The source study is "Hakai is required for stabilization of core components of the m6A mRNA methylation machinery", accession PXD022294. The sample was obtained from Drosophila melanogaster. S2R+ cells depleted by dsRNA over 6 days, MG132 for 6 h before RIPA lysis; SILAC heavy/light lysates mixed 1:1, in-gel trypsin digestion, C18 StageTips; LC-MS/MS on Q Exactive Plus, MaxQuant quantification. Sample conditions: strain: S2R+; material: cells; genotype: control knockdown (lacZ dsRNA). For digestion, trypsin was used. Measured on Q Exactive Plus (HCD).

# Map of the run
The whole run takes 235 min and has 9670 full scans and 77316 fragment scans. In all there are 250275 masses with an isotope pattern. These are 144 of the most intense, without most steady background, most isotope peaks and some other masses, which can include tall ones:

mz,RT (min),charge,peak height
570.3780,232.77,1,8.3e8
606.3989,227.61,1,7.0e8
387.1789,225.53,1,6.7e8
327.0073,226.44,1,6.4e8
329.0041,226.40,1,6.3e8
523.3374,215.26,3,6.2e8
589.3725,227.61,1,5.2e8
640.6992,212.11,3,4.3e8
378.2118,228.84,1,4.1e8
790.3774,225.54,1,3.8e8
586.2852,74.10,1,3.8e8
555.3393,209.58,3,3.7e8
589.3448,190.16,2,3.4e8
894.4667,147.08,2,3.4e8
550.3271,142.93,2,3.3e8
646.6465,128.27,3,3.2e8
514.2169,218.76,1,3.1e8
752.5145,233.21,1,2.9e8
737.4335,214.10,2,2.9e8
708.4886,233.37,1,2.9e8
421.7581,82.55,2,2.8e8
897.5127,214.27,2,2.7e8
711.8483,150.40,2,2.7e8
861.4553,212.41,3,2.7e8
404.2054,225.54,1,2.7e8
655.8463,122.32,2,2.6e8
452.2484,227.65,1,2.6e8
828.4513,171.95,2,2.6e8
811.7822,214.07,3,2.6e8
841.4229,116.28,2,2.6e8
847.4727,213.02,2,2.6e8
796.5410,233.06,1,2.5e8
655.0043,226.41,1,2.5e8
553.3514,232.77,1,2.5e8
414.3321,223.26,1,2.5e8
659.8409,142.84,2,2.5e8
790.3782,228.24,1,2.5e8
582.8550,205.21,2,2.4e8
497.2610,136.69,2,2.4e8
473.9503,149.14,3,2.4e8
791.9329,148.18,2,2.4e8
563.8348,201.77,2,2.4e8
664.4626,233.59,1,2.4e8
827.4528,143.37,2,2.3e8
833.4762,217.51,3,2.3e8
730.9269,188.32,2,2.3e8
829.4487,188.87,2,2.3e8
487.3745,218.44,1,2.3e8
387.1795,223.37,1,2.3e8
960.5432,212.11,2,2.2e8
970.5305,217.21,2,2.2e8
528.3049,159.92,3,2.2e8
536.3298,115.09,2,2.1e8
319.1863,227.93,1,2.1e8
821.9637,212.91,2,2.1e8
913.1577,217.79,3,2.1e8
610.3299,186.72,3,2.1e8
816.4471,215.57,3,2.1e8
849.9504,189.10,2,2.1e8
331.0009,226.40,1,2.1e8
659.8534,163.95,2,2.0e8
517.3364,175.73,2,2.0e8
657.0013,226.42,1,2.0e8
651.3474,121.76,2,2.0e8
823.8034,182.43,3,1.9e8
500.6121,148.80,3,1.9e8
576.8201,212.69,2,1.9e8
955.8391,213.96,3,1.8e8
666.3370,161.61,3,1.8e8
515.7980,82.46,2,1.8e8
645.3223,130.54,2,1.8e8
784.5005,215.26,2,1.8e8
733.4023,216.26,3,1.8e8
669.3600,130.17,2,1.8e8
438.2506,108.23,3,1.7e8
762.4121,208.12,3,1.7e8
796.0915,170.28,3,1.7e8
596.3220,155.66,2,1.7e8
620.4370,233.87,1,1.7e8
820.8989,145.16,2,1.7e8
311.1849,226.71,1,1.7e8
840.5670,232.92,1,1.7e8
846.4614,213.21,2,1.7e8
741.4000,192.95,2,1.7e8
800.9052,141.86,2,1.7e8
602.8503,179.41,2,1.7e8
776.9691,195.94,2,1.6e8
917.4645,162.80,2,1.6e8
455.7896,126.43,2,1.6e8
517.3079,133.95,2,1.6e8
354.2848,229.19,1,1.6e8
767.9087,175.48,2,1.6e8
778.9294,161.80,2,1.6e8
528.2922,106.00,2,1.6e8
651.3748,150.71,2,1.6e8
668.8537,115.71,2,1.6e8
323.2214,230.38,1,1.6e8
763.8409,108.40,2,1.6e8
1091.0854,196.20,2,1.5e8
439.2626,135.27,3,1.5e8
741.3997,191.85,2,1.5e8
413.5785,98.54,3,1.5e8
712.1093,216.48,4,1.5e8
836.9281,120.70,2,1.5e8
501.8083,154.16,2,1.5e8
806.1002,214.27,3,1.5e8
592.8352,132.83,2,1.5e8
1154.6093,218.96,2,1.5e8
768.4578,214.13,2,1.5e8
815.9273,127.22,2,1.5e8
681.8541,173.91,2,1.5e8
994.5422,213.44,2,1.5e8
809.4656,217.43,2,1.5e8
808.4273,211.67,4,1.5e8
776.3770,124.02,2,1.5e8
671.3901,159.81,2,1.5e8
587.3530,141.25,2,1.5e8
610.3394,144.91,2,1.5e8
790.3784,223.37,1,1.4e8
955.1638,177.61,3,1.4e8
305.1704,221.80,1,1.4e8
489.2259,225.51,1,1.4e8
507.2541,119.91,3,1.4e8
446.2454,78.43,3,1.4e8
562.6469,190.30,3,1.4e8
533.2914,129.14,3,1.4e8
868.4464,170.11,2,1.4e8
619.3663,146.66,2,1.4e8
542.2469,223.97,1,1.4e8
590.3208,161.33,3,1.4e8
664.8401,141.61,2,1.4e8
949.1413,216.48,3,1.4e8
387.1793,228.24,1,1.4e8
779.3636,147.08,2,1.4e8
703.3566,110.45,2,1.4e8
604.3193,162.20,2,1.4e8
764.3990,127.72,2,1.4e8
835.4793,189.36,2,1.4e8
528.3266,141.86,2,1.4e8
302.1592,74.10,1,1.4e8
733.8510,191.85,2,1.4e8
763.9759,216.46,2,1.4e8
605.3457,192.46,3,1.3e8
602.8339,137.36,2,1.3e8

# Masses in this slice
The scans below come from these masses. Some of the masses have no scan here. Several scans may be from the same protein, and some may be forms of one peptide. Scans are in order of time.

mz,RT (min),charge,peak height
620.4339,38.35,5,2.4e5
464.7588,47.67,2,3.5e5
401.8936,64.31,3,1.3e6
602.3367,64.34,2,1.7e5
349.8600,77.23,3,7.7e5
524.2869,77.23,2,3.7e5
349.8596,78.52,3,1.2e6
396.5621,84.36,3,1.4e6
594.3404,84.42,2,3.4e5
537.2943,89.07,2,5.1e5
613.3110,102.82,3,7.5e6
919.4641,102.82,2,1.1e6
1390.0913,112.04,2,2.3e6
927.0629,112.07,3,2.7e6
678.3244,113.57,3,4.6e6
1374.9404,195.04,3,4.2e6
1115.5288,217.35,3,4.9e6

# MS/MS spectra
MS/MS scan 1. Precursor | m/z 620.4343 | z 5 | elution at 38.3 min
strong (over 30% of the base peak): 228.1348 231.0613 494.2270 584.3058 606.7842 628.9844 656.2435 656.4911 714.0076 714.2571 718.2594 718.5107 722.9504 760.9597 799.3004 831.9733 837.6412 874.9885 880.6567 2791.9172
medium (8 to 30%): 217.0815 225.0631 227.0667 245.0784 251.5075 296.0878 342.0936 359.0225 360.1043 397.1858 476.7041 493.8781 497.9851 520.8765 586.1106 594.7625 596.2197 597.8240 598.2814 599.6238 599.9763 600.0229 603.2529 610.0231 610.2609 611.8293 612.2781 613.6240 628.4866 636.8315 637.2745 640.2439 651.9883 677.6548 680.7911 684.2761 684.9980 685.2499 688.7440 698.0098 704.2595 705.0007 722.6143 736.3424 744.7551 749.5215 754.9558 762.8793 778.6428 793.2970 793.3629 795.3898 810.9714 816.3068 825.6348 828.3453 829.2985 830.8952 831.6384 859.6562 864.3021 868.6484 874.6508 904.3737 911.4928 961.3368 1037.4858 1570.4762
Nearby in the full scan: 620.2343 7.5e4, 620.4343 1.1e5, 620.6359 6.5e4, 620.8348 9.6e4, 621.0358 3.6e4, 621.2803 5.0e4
Identified fragments: 736.3424: y6, 793.3629: y7, 397.1858: y7^2, 494.2270: y9^2, 637.2745: y13^2, 680.7911: y14^2, 684.2761: y20^3, 722.6143: y21^3, 760.9597: y22^3, 799.3004: y23^3, 837.6412: y24^3, 880.6567: y25^3, 228.1348: b2, 342.0936: int. DDE-H2O, 360.1043: int. DDE, 722.9504: y21^3 13C
Potential peptides:
1. NIDDEDDDDDEHGDHSGGGDGHGHGM(ox)FTK selected as M+1	probable, 90%

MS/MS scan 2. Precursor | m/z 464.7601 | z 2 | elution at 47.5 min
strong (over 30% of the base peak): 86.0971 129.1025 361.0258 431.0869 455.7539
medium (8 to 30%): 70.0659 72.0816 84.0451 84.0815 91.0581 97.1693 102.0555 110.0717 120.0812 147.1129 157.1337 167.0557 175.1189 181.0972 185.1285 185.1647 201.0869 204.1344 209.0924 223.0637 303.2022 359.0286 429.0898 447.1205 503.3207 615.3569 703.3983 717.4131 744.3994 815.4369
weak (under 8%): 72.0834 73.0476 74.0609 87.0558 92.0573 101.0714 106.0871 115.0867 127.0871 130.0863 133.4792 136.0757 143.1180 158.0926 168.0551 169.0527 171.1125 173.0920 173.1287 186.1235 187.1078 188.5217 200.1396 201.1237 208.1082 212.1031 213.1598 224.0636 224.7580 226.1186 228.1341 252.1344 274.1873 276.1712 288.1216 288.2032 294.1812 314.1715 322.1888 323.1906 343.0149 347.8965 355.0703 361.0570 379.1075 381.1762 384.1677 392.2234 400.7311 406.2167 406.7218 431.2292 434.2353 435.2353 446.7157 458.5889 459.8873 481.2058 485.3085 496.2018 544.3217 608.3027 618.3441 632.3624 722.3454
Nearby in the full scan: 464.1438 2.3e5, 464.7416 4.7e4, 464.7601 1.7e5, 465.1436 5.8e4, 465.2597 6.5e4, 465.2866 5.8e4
Identified fragments: 147.1129: y1, 204.1344: y2, 303.2022: y3, 503.3207: y5, 632.3624: y6, 703.3983: y7, 400.7311: y8^2, 226.1186: b2, 129.1025: y1-H2O, 130.0863: y1-NH3, 186.1235: y2-H2O, 187.1078: y2-NH3, 485.3085: y5-H2O, 208.1082: b2-H2O, 209.0924: b2-NH3, 496.2018: b5-NH3, 608.3027: b6-H2O, 101.0714: a1, 455.7539: precursor-H2O^2, 288.1216: int. AES, 70.0659: P immonium, 72.0816: V immonium, 84.0451: E-H2O immonium, 84.0815: K-NH3 immonium, 86.0971: L/I immonium, 102.0555: E immonium
Potential peptides:
1. QPAESIVGK	secure, 99%

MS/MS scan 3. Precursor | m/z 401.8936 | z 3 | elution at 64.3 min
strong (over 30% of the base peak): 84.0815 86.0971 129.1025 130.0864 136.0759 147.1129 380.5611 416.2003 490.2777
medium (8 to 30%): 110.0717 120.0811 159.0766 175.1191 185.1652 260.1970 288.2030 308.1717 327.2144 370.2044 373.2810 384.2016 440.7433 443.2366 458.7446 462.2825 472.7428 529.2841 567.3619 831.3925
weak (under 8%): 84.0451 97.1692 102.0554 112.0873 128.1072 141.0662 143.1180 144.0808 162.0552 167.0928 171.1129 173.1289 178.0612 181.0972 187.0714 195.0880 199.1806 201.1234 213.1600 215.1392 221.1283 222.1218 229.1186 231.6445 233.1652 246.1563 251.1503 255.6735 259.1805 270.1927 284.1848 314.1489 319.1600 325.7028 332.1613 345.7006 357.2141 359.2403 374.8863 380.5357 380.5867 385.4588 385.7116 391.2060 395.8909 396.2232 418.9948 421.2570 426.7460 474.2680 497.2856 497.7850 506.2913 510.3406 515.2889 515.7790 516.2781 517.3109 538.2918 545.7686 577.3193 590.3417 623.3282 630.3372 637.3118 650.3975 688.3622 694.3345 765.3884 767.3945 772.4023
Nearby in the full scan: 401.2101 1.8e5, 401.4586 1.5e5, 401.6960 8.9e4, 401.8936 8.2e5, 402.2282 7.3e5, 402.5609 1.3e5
Identified fragments: 147.1129: y1, 260.1970: y2, 373.2810: y3, 510.3406: y4, 255.6735: y4^2, 567.3619: y5, 284.1848: y5^2, 270.1927: b2, 327.2144: b3, 490.2777: b4, 637.3118: b5, 319.1600: b5^2, 694.3345: b6, 831.3925: b7, 416.2003: b7^2, 472.7428: b8^2, 529.2841: b9^2, 129.1025: y1-H2O, 130.0864: y1-NH3, 650.3975: y6-CH4SO, 515.7790: y9-NH3^2, 630.3372: b6-CH4SO, 767.3945: b7-CH4SO, 462.2825: a4, 380.5611: precursor-CH4SO^3, 395.8909: precursor-H2O^3, 143.1180: int. LG-CO, 167.0928: int. GH-CO, 171.1129: int. LG, 195.0880: int. GH, 251.1503: int. HL, 308.1717: int. GHL, 421.2570: int. GHLI, 84.0815: K-NH3 immonium, 86.0971: L/I immonium, 110.0717: H immonium, 112.0873: R-NH3 immonium, 136.0759: Y immonium, 396.2232: precursor-H2O^3 13C, 516.2781: y9-NH3^2 13C
Potential peptides:
1. RLGYM(ox)GHLIK	secure, 99%

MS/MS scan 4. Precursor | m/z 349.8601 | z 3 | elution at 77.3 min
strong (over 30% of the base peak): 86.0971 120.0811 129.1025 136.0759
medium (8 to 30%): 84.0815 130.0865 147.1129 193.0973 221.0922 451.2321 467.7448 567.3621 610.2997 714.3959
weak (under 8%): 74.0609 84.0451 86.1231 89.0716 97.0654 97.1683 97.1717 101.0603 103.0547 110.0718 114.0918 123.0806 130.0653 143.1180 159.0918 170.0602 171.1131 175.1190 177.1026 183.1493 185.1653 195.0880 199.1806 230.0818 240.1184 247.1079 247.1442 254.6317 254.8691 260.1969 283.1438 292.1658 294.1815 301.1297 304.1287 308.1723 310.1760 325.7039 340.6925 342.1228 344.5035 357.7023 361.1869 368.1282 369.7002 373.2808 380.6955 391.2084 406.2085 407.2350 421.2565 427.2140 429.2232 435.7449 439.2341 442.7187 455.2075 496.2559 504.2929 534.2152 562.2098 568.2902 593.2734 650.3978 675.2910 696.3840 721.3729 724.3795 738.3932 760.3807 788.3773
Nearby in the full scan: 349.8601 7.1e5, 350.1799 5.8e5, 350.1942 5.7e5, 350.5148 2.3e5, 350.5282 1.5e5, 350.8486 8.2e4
Against scan 3, this peptide measures about 156.10 Da lighter. The peaks in common include scan 3's y1, y2, y3 and y5. Shifted by that mass, divided by the ion's charge: that scan's b3 to 171.1131 (b2 here), b7 to 675.2910 (b6 here), b9^2 to 451.2321 (b8^2 here).
Identified fragments: 147.1129: y1, 74.0609: y1^2, 260.1969: y2, 373.2808: y3, 567.3621: y5, 714.3959: y6, 357.7023: y6^2, 439.2341: y7^2, 467.7448: y8^2, 171.1131: b2, 675.2910: b6, 788.3773: b7, 451.2321: b8^2, 129.1025: y1-H2O, 130.0865: y1-NH3, 650.3978: y6-CH4SO, 325.7039: y6-CH4SO^2, 407.2350: y7-CH4SO^2, 435.7449: y8-CH4SO^2, 724.3795: b7-CH4SO, 143.1180: a2, 760.3807: a7, 193.0973: int. GY-CO, 195.0880: int. GH, 221.0922: int. GY, 308.1723: int. GHL, 342.1228: int. M(ox)GH, 368.1282: int. GYM(ox), 421.2565: int. GHLI, 455.2075: int. M(ox)GHL, 84.0815: K-NH3 immonium, 86.0971: L/I immonium, 110.0718: H immonium, 136.0759: Y immonium
Potential peptides:
1. LGYM(ox)GHLIK	secure, 99%

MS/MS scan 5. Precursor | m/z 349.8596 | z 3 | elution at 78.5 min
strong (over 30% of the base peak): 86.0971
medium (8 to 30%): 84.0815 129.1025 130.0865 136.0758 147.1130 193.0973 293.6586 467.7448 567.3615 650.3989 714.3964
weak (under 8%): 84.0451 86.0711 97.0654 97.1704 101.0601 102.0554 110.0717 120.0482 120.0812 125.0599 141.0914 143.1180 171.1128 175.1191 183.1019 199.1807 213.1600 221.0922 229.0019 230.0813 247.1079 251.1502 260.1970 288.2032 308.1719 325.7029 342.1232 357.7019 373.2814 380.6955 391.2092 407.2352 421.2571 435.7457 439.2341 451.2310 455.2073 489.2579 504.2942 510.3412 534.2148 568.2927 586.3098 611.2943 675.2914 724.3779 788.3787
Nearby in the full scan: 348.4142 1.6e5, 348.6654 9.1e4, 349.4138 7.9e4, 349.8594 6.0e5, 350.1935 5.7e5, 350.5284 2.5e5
Same precursor as scan 4. Shared peaks include that scan's y1, y2, y3, y5, y6, y6^2, y7^2 and y8^2.
Identified fragments: 147.1130: y1, 260.1970: y2, 373.2814: y3, 510.3412: y4, 567.3615: y5, 714.3964: y6, 357.7019: y6^2, 439.2341: y7^2, 467.7448: y8^2, 171.1128: b2, 675.2914: b6, 788.3787: b7, 451.2310: b8^2, 129.1025: y1-H2O, 130.0865: y1-NH3, 650.3989: y6-CH4SO, 325.7029: y6-CH4SO^2, 407.2352: y7-CH4SO^2, 435.7457: y8-CH4SO^2, 611.2943: b6-CH4SO, 724.3779: b7-CH4SO, 143.1180: a2, 193.0973: int. GY-CO, 221.0922: int. GY, 251.1502: int. HL, 308.1719: int. GHL, 342.1232: int. M(ox)GH, 421.2571: int. GHLI, 455.2073: int. M(ox)GHL, 84.0815: K-NH3 immonium, 86.0971: L/I immonium, 110.0717: H immonium, 136.0758: Y immonium
Potential peptides:
1. LGYM(ox)GHLIK	secure, 99%

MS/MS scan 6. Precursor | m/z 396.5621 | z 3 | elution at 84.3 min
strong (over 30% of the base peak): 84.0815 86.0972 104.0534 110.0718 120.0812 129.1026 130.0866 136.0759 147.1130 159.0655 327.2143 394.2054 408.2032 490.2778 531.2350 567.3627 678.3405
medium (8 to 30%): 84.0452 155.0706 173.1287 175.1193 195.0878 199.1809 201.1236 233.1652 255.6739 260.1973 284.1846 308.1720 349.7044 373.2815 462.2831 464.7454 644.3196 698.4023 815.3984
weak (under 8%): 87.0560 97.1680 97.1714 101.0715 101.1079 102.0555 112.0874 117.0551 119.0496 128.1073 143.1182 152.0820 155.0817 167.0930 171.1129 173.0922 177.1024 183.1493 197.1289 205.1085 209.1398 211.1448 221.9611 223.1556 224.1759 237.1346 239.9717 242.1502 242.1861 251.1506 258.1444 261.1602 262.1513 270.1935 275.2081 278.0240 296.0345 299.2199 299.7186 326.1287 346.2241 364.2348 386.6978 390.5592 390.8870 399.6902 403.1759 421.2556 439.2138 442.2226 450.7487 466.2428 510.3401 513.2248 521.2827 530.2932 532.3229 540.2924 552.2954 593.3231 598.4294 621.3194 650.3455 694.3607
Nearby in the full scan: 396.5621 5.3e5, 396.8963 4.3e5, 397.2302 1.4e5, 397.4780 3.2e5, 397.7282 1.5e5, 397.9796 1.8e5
Relative to scan 3, this peptide measures about 15.99 Da lighter. The peaks in common include scan 3's b4, y1, y2, y3, y4, y4^2, y5 and y5^2. Moved by the same mass, divided by the ion's charge: that scan's b5 to 621.3194, b6 to 678.3405, b7 to 815.3984, b7^2 to 408.2032, b8^2 to 464.7454.
Identified fragments: 147.1130: y1, 260.1973: y2, 373.2815: y3, 510.3401: y4, 255.6739: y4^2, 567.3627: y5, 284.1846: y5^2, 698.4023: y6, 349.7044: y6^2, 270.1935: b2, 327.2143: b3, 490.2778: b4, 621.3194: b5, 678.3405: b6, 815.3984: b7, 408.2032: b7^2, 464.7454: b8^2, 521.2827: b9^2, 129.1026: y1-H2O, 130.0866: y1-NH3, 242.1861: y2-H2O, 399.6902: b7-NH3^2, 299.2199: a3, 462.2831: a4, 593.3231: a5, 650.3455: a6, 390.5592: precursor-H2O^3, 390.8870: precursor-NH3^3, 143.1182: int. LG-CO, 167.0930: int. GH-CO, 171.1129: int. LG, 195.0878: int. GH, 223.1556: int. HL-CO, 251.1506: int. HL, 308.1720: int. GHL, 326.1287: int. MGH, 364.2348: int. HLI, 421.2556: int. GHLI, 439.2138: int. MGHL, 84.0815: K-NH3 immonium, 86.0972: L/I immonium, 101.1079: K immonium, 104.0534: M immonium, 110.0718: H immonium, 112.0874: R-NH3 immonium, 136.0759: Y immonium
Potential peptides:
1. RLGYMGHLIK	secure, 99%

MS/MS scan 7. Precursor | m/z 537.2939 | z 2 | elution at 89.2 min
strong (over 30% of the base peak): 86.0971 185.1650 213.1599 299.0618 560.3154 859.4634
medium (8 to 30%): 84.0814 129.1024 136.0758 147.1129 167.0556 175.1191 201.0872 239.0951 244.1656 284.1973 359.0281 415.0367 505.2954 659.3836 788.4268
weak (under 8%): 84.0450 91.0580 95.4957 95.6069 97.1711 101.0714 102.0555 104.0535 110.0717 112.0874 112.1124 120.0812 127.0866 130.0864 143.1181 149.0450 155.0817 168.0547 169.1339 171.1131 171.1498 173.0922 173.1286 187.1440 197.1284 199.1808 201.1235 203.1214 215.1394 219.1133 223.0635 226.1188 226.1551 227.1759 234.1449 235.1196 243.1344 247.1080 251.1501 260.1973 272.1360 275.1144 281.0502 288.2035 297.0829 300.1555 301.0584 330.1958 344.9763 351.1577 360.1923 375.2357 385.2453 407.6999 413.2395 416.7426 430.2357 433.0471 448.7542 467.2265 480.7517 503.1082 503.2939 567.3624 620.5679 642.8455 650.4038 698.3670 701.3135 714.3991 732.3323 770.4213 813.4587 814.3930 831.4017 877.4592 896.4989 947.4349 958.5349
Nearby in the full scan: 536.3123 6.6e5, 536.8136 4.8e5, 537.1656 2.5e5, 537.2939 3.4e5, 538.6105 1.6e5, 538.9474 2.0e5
Identified fragments: 147.1129: y1, 260.1973: y2, 567.3624: y5, 714.3991: y6, 877.4592: y7, 197.1284: b2, 360.1923: b3, 701.3135: b6, 351.1577: b6^2, 814.3930: b7, 407.6999: b7^2, 129.1024: y1-H2O, 130.0864: y1-NH3, 650.4038: y6-CH4SO, 813.4587: y7-CH4SO, 112.1124: a1, 169.1339: a2, 505.2954: precursor-CH4SO^2, 84.0814: K-NH3 immonium, 86.0971: L/I immonium, 104.0535: M immonium, 110.0717: H immonium, 136.0758: Y immonium
Potential peptides:
1. (+26)-LGYM(ox)GHLIK	outside chance, 30%

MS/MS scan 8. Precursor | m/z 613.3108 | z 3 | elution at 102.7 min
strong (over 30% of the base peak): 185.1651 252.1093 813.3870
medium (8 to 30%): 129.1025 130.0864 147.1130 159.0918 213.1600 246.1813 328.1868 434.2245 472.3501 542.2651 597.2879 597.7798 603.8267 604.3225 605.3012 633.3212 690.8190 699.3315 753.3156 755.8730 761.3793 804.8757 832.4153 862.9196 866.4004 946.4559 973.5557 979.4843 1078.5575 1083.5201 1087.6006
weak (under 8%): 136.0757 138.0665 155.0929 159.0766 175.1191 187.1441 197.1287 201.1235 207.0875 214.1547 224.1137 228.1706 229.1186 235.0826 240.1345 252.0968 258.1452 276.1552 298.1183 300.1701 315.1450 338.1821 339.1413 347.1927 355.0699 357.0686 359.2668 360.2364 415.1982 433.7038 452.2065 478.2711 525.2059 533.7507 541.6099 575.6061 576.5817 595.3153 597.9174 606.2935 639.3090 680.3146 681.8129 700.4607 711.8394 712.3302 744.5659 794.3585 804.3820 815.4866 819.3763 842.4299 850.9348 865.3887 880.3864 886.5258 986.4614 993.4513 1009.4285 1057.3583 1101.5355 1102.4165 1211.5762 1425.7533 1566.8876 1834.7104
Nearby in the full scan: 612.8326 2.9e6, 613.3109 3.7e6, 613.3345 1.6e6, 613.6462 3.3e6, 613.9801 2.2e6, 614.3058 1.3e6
Identified fragments: 147.1130: y1, 276.1552: y2, 347.1927: y3, 434.2245: y4, 633.3212: y6, 761.3793: y7, 832.4153: y8, 946.4559: y9, 1083.5201: y10, 542.2651: y10^2, 1211.5762: y11, 606.2935: y11^2, 699.3315: y12^2, 755.8730: y13^2, 813.3870: y14^2, 862.9196: y15^2, 213.1600: b2, 328.1868: b3, 129.1025: y1-H2O, 130.0864: y1-NH3, 258.1452: y2-H2O, 533.7507: y10-NH3^2, 597.2879: y11-H2O^2, 597.7798: y11-NH3^2, 690.8190: y12-NH3^2, 804.3820: y14-H2O^2, 804.8757: y14-NH3^2, 185.1651: a2, 159.0766: int. SA, 201.1235: int. DL-CO, 229.1186: int. DL, 300.1701: int. LW, 315.1450: int. WQ, 415.1982: int. DLW, 452.2065: int. WQH, 159.0918: W immonium
Potential peptides:
1. LVDLWQHNAQAQSAEK	secure, 99%
Looks chimeric with: HNSADLDLIVK (2+, m/z 612.83): 246.1813: y2, 252.1093: b2, 339.1413: b3, 359.2668: y3, 472.3501: y4, 525.2059: b5, 700.4607: y6, 753.3156: b7, 815.4866: y7, 866.4004: b8, 886.5258: y8, 973.5557: y9, 979.4843: b9, 1078.5575: b10, 1087.6006: y10

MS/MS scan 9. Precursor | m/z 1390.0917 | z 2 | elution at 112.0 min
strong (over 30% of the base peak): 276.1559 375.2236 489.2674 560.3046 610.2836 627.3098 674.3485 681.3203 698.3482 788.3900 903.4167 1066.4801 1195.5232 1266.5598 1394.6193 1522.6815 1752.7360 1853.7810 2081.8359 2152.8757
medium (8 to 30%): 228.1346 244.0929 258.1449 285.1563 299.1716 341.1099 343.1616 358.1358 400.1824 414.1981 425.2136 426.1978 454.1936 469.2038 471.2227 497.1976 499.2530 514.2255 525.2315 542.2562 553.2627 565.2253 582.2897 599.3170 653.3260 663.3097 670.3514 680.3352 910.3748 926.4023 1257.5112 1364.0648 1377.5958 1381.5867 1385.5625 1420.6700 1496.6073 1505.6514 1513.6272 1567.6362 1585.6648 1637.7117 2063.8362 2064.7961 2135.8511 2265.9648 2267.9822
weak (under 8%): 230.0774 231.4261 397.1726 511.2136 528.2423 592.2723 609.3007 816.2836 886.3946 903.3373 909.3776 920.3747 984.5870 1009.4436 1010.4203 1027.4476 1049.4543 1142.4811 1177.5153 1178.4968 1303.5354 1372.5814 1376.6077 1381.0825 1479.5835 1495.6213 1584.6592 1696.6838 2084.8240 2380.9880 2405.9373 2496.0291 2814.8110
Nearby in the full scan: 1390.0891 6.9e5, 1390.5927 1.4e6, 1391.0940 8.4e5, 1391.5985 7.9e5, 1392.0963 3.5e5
Identified fragments: 276.1559: y2, 375.2236: y3, 489.2674: y4, 560.3046: y5, 674.3485: y6, 788.3900: y7, 903.4167: y8, 1066.4801: y9, 1195.5232: y10, 1266.5598: y11, 1394.6193: y12, 1522.6815: y13, 1637.7117: y14, 1752.7360: y15, 1853.7810: y16, 2081.8359: y17, 2152.8757: y18, 2265.9648: y19, 285.1563: b3, 400.1824: b4, 514.2255: b5, 627.3098: b6, 698.3482: b7, 926.4023: b8, 1027.4476: b9, 1142.4811: b10, 1257.5112: b11, 1385.5625: b12, 1513.6272: b13, 1584.6592: b14, 258.1449: y2-H2O, 886.3946: y8-NH3, 1049.4543: y9-NH3, 1177.5153: y10-H2O, 1178.4968: y10-NH3, 1376.6077: y12-H2O, 1377.5958: y12-NH3, 1505.6514: y13-NH3, 2063.8362: y17-H2O, 2064.7961: y17-NH3, 2135.8511: y18-NH3, 1303.5354: y22-NH3^2, 497.1976: b5-NH3, 609.3007: b6-H2O, 610.2836: b6-NH3, 680.3352: b7-H2O, 681.3203: b7-NH3, 909.3776: b8-NH3, 1009.4436: b9-H2O, 1010.4203: b9-NH3, 1495.6213: b13-H2O, 1496.6073: b13-NH3, 1567.6362: b14-NH3, 1696.6838: b15-NH3, 599.3170: a6, 670.3514: a7, 1381.0825: precursor-H2O^2, 1381.5867: precursor-NH3^2, 228.1346: int. VQ, 230.0774: int. DN, 244.0929: int. QD, 299.1716: int. NLA, 343.1616: int. VQD, 358.1358: int. QDN, 414.1981: int. DNLA, 471.2227: int. QDNL, 1585.6648: b14 13C
Potential peptides:
1. GVQDNLAC(nem)TDDQQAEYDNNANVEK	secure, 99%

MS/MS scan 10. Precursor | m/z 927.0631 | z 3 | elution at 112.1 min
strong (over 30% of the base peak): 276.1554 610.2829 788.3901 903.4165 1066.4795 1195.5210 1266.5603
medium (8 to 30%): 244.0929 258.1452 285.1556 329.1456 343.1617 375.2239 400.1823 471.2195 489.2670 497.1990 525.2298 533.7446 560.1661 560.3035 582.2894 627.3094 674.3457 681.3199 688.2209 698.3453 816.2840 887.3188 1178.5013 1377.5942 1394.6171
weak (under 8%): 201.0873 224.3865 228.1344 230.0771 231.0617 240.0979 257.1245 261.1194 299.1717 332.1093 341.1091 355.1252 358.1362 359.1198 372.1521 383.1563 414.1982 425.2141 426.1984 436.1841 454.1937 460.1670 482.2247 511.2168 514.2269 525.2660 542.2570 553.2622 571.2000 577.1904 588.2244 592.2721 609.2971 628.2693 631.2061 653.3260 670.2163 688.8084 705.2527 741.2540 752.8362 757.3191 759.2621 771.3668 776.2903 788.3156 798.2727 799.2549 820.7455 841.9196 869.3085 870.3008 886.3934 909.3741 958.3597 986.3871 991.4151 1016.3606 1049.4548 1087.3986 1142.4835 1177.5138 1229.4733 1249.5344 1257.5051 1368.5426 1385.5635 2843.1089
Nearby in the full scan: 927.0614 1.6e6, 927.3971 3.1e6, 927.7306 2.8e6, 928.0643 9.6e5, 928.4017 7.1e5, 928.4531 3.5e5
The same neutral mass as scan 9, at another charge and at about the same time. Recurring here: scan 9's y5, y6, y7, y8, y9, y10, y11 and y12.
Identified fragments: 276.1554: y2, 375.2239: y3, 489.2670: y4, 560.3035: y5, 674.3457: y6, 788.3901: y7, 903.4165: y8, 1066.4795: y9, 533.7446: y9^2, 1195.5210: y10, 1266.5603: y11, 1394.6171: y12, 285.1556: b3, 400.1823: b4, 514.2269: b5, 627.3094: b6, 698.3453: b7, 1142.4835: b10, 1257.5051: b11, 1385.5635: b12, 258.1452: y2-H2O, 771.3668: y7-NH3, 886.3934: y8-NH3, 1049.4548: y9-NH3, 525.2298: y9-NH3^2, 1177.5138: y10-H2O, 1178.5013: y10-NH3, 1249.5344: y11-NH3, 1377.5942: y12-NH3, 688.8084: y12-H2O^2, 752.8362: y13-H2O^2, 383.1563: b4-NH3, 497.1990: b5-NH3, 609.2971: b6-H2O, 610.2829: b6-NH3, 681.3199: b7-NH3, 909.3741: b8-NH3, 1368.5426: b12-NH3, 201.0873: int. AE, 228.1344: int. VQ, 230.0771: int. DN, 231.0617: int. DD, 244.0929: int. QD, 257.1245: int. QQ, 299.1717: int. NLA, 329.1456: int. QAE, 332.1093: int. TDD, 343.1617: int. VQD, 358.1362: int. QDN, 359.1198: int. DDQ, 372.1521: int. DQQ, 414.1982: int. DNLA, 460.1670: int. TDDQ, 471.2195: int. QDNL, 560.1661: int. C(nem)TDD
Potential peptides:
1. GVQDNLAC(nem)TDDQQAEYDNNANVEK	secure, 99%

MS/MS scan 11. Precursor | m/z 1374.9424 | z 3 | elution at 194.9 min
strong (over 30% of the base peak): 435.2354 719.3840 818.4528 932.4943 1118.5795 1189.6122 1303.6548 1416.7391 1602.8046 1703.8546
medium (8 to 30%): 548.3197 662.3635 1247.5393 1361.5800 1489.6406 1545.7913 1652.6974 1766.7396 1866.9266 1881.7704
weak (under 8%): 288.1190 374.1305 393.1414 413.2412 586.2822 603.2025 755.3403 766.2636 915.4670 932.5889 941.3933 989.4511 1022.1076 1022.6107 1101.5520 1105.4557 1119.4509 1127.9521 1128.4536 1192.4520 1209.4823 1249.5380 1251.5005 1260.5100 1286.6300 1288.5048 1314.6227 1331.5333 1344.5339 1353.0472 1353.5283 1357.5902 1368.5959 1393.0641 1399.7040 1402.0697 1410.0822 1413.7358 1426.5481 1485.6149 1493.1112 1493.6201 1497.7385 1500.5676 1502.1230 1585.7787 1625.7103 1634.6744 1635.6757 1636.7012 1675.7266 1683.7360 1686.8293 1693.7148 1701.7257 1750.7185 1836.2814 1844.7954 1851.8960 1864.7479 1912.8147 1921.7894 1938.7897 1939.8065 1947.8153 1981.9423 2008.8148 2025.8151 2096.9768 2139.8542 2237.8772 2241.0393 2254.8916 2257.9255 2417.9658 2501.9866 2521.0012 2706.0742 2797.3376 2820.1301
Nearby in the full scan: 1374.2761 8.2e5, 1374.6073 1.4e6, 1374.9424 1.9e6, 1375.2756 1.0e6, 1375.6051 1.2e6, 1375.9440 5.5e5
Identified fragments: 435.2354: y3, 548.3197: y4, 662.3635: y5, 719.3840: y6, 818.4528: y7, 932.4943: y8, 1118.5795: y9, 1189.6122: y10, 1303.6548: y11, 1416.7391: y12, 1545.7913: y13, 1602.8046: y14, 1703.8546: y15, 1866.9266: y16, 1981.9423: y17, 1683.7360: y29^2, 1947.8153: y33^2, 413.2412: b4, 755.3403: b6, 989.4511: b8, 1247.5393: b10, 1361.5800: b11, 1489.6406: b12, 1652.6974: b13, 1766.7396: b14, 1881.7704: b15, 941.3933: b15^2, 1938.7897: b16, 2025.8151: b17, 2139.8542: b18, 2254.8916: b19, 1127.9521: b19^2, 2417.9658: b20, 1209.4823: b20^2, 1288.5048: b22^2, 1353.0472: b23^2, 1502.1230: b26^2, 1701.7257: b29^2, 915.4670: y8-NH3, 1101.5520: y9-NH3, 1286.6300: y11-NH3, 1399.7040: y12-NH3, 1585.7787: y14-NH3, 1686.8293: y15-NH3, 1635.6757: b13-NH3, 1864.7479: b15-NH3, 2008.8148: b17-NH3, 2237.8772: b19-NH3, 2501.9866: b21-NH3, 1251.5005: b21-NH3^2, 1493.1112: b26-H2O^2, 1493.6201: b26-NH3^2, 1368.5959: precursor-NH3^3, 288.1190: int. TGE, 374.1305: int. NDGS, 393.1414: int. YND, 1128.4536: b19^2 13C, 1939.8065: b16 13C
Potential peptides:
1. LLADC(nem)NPHEENQYNDGSNDYTGEINAWNVGNLPYR selected as M+2	secure, 99%

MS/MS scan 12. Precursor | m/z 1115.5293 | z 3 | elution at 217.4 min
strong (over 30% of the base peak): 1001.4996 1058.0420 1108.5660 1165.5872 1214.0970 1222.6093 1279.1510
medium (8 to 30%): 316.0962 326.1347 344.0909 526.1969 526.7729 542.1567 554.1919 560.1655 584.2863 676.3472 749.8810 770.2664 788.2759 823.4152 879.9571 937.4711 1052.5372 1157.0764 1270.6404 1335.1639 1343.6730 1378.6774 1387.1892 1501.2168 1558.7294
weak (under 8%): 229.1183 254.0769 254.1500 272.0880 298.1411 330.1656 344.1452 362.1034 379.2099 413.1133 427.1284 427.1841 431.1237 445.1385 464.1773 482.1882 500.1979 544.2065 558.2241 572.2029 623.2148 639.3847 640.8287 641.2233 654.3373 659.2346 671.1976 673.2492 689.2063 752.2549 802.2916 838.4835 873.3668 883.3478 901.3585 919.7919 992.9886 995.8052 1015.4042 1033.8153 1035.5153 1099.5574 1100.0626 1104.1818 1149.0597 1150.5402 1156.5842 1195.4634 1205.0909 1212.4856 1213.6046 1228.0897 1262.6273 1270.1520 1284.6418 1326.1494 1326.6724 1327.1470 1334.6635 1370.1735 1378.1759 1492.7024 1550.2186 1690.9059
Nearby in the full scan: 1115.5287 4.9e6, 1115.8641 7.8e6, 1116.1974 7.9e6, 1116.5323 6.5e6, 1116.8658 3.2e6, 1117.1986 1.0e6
Identified fragments: 379.2099: y3, 654.3373: y5, 1052.5372: y8, 526.7729: y8^2, 584.2863: y9^2, 640.8287: y10^2, 676.3472: y11^2, 749.8810: y12^2, 823.4152: y13^2, 879.9571: y14^2, 937.4711: y15^2, 1001.4996: y16^2, 1058.0420: y17^2, 1108.5660: y18^2, 1165.5872: y19^2, 1222.6093: y20^2, 1279.1510: y21^2, 1343.6730: y22^2, 1387.1892: y23^2, 1501.2168: y24^2, 1558.7294: y25^2, 229.1183: b2, 344.1452: b3, 572.2029: b4, 659.2346: b5, 788.2759: b6, 901.3585: b7, 1015.4042: b8, 1035.5153: y8-NH3, 1150.5402: y9-NH3, 1334.6635: y11-NH3, 992.9886: y16-NH3^2, 1099.5574: y18-H2O^2, 1100.0626: y18-NH3^2, 1156.5842: y19-H2O^2, 1157.0764: y19-NH3^2, 1213.6046: y20-H2O^2, 1214.0970: y20-NH3^2, 1270.1520: y21-H2O^2, 1270.6404: y21-NH3^2, 1335.1639: y22-NH3^2, 1378.1759: y23-H2O^2, 1378.6774: y23-NH3^2, 1492.7024: y24-NH3^2, 1550.2186: y25-NH3^2, 326.1347: b3-H2O, 554.1919: b4-H2O, 641.2233: b5-H2O, 770.2664: b6-H2O, 883.3478: b7-H2O, 1212.4856: b10-H2O, 544.2065: a4, 873.3668: a7, 316.0962: int. C(nem)S, 330.1656: int. SEL, 344.0909: int. DC(nem), 413.1133: int. DC(nem)S-H2O, 427.1284: int. C(nem)SE-H2O, 431.1237: int. DC(nem)S, 445.1385: int. C(nem)SE, 558.2241: int. C(nem)SEL, 560.1655: int. DC(nem)SE
Potential peptides:
1. EVDC(nem)SELNNTLQDIFFAIDQNRFQFGR	secure, 99%

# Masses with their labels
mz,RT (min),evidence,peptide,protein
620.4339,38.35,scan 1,NIDDEDDDDDEHGDHSGGGDGHGHGM(ox)FTK selected as M+1,fmt
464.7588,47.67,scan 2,QPAESIVGK,fmt
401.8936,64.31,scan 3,RLGYM(ox)GHLIK,fmt
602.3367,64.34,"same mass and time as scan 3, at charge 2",RLGYM(ox)GHLIK,fmt
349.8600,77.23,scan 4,LGYM(ox)GHLIK,fmt
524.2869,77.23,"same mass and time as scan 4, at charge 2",LGYM(ox)GHLIK,fmt
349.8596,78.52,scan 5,LGYM(ox)GHLIK,fmt
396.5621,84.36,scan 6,RLGYMGHLIK,fmt
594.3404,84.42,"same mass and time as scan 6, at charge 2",RLGYMGHLIK,fmt
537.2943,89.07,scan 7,(+26)-LGYM(ox)GHLIK (only a guess),"fmt, if the peptide is right"
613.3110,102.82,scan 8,LVDLWQHNAQAQSAEK,fmt
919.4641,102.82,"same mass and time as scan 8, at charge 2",LVDLWQHNAQAQSAEK,fmt
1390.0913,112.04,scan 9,GVQDNLAC(nem)TDDQQAEYDNNANVEK,fmt
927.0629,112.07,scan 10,GVQDNLAC(nem)TDDQQAEYDNNANVEK,fmt
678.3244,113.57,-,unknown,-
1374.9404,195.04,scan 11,LLADC(nem)NPHEENQYNDGSNDYTGEINAWNVGNLPYR selected as M+2,fmt
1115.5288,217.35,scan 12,EVDC(nem)SELNNTLQDIFFAIDQNRFQFGR,fmt

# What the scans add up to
- Scans 1, 2, 3, 4, 5, 6, 8, 9, 10, 11 and 12: 8 peptides of SD02803p (fmt, Q95R81). These scans cover residues 587-602, 605-614, 667-757 and 846-878 of its 987 residues. Scan 7 may belong here too.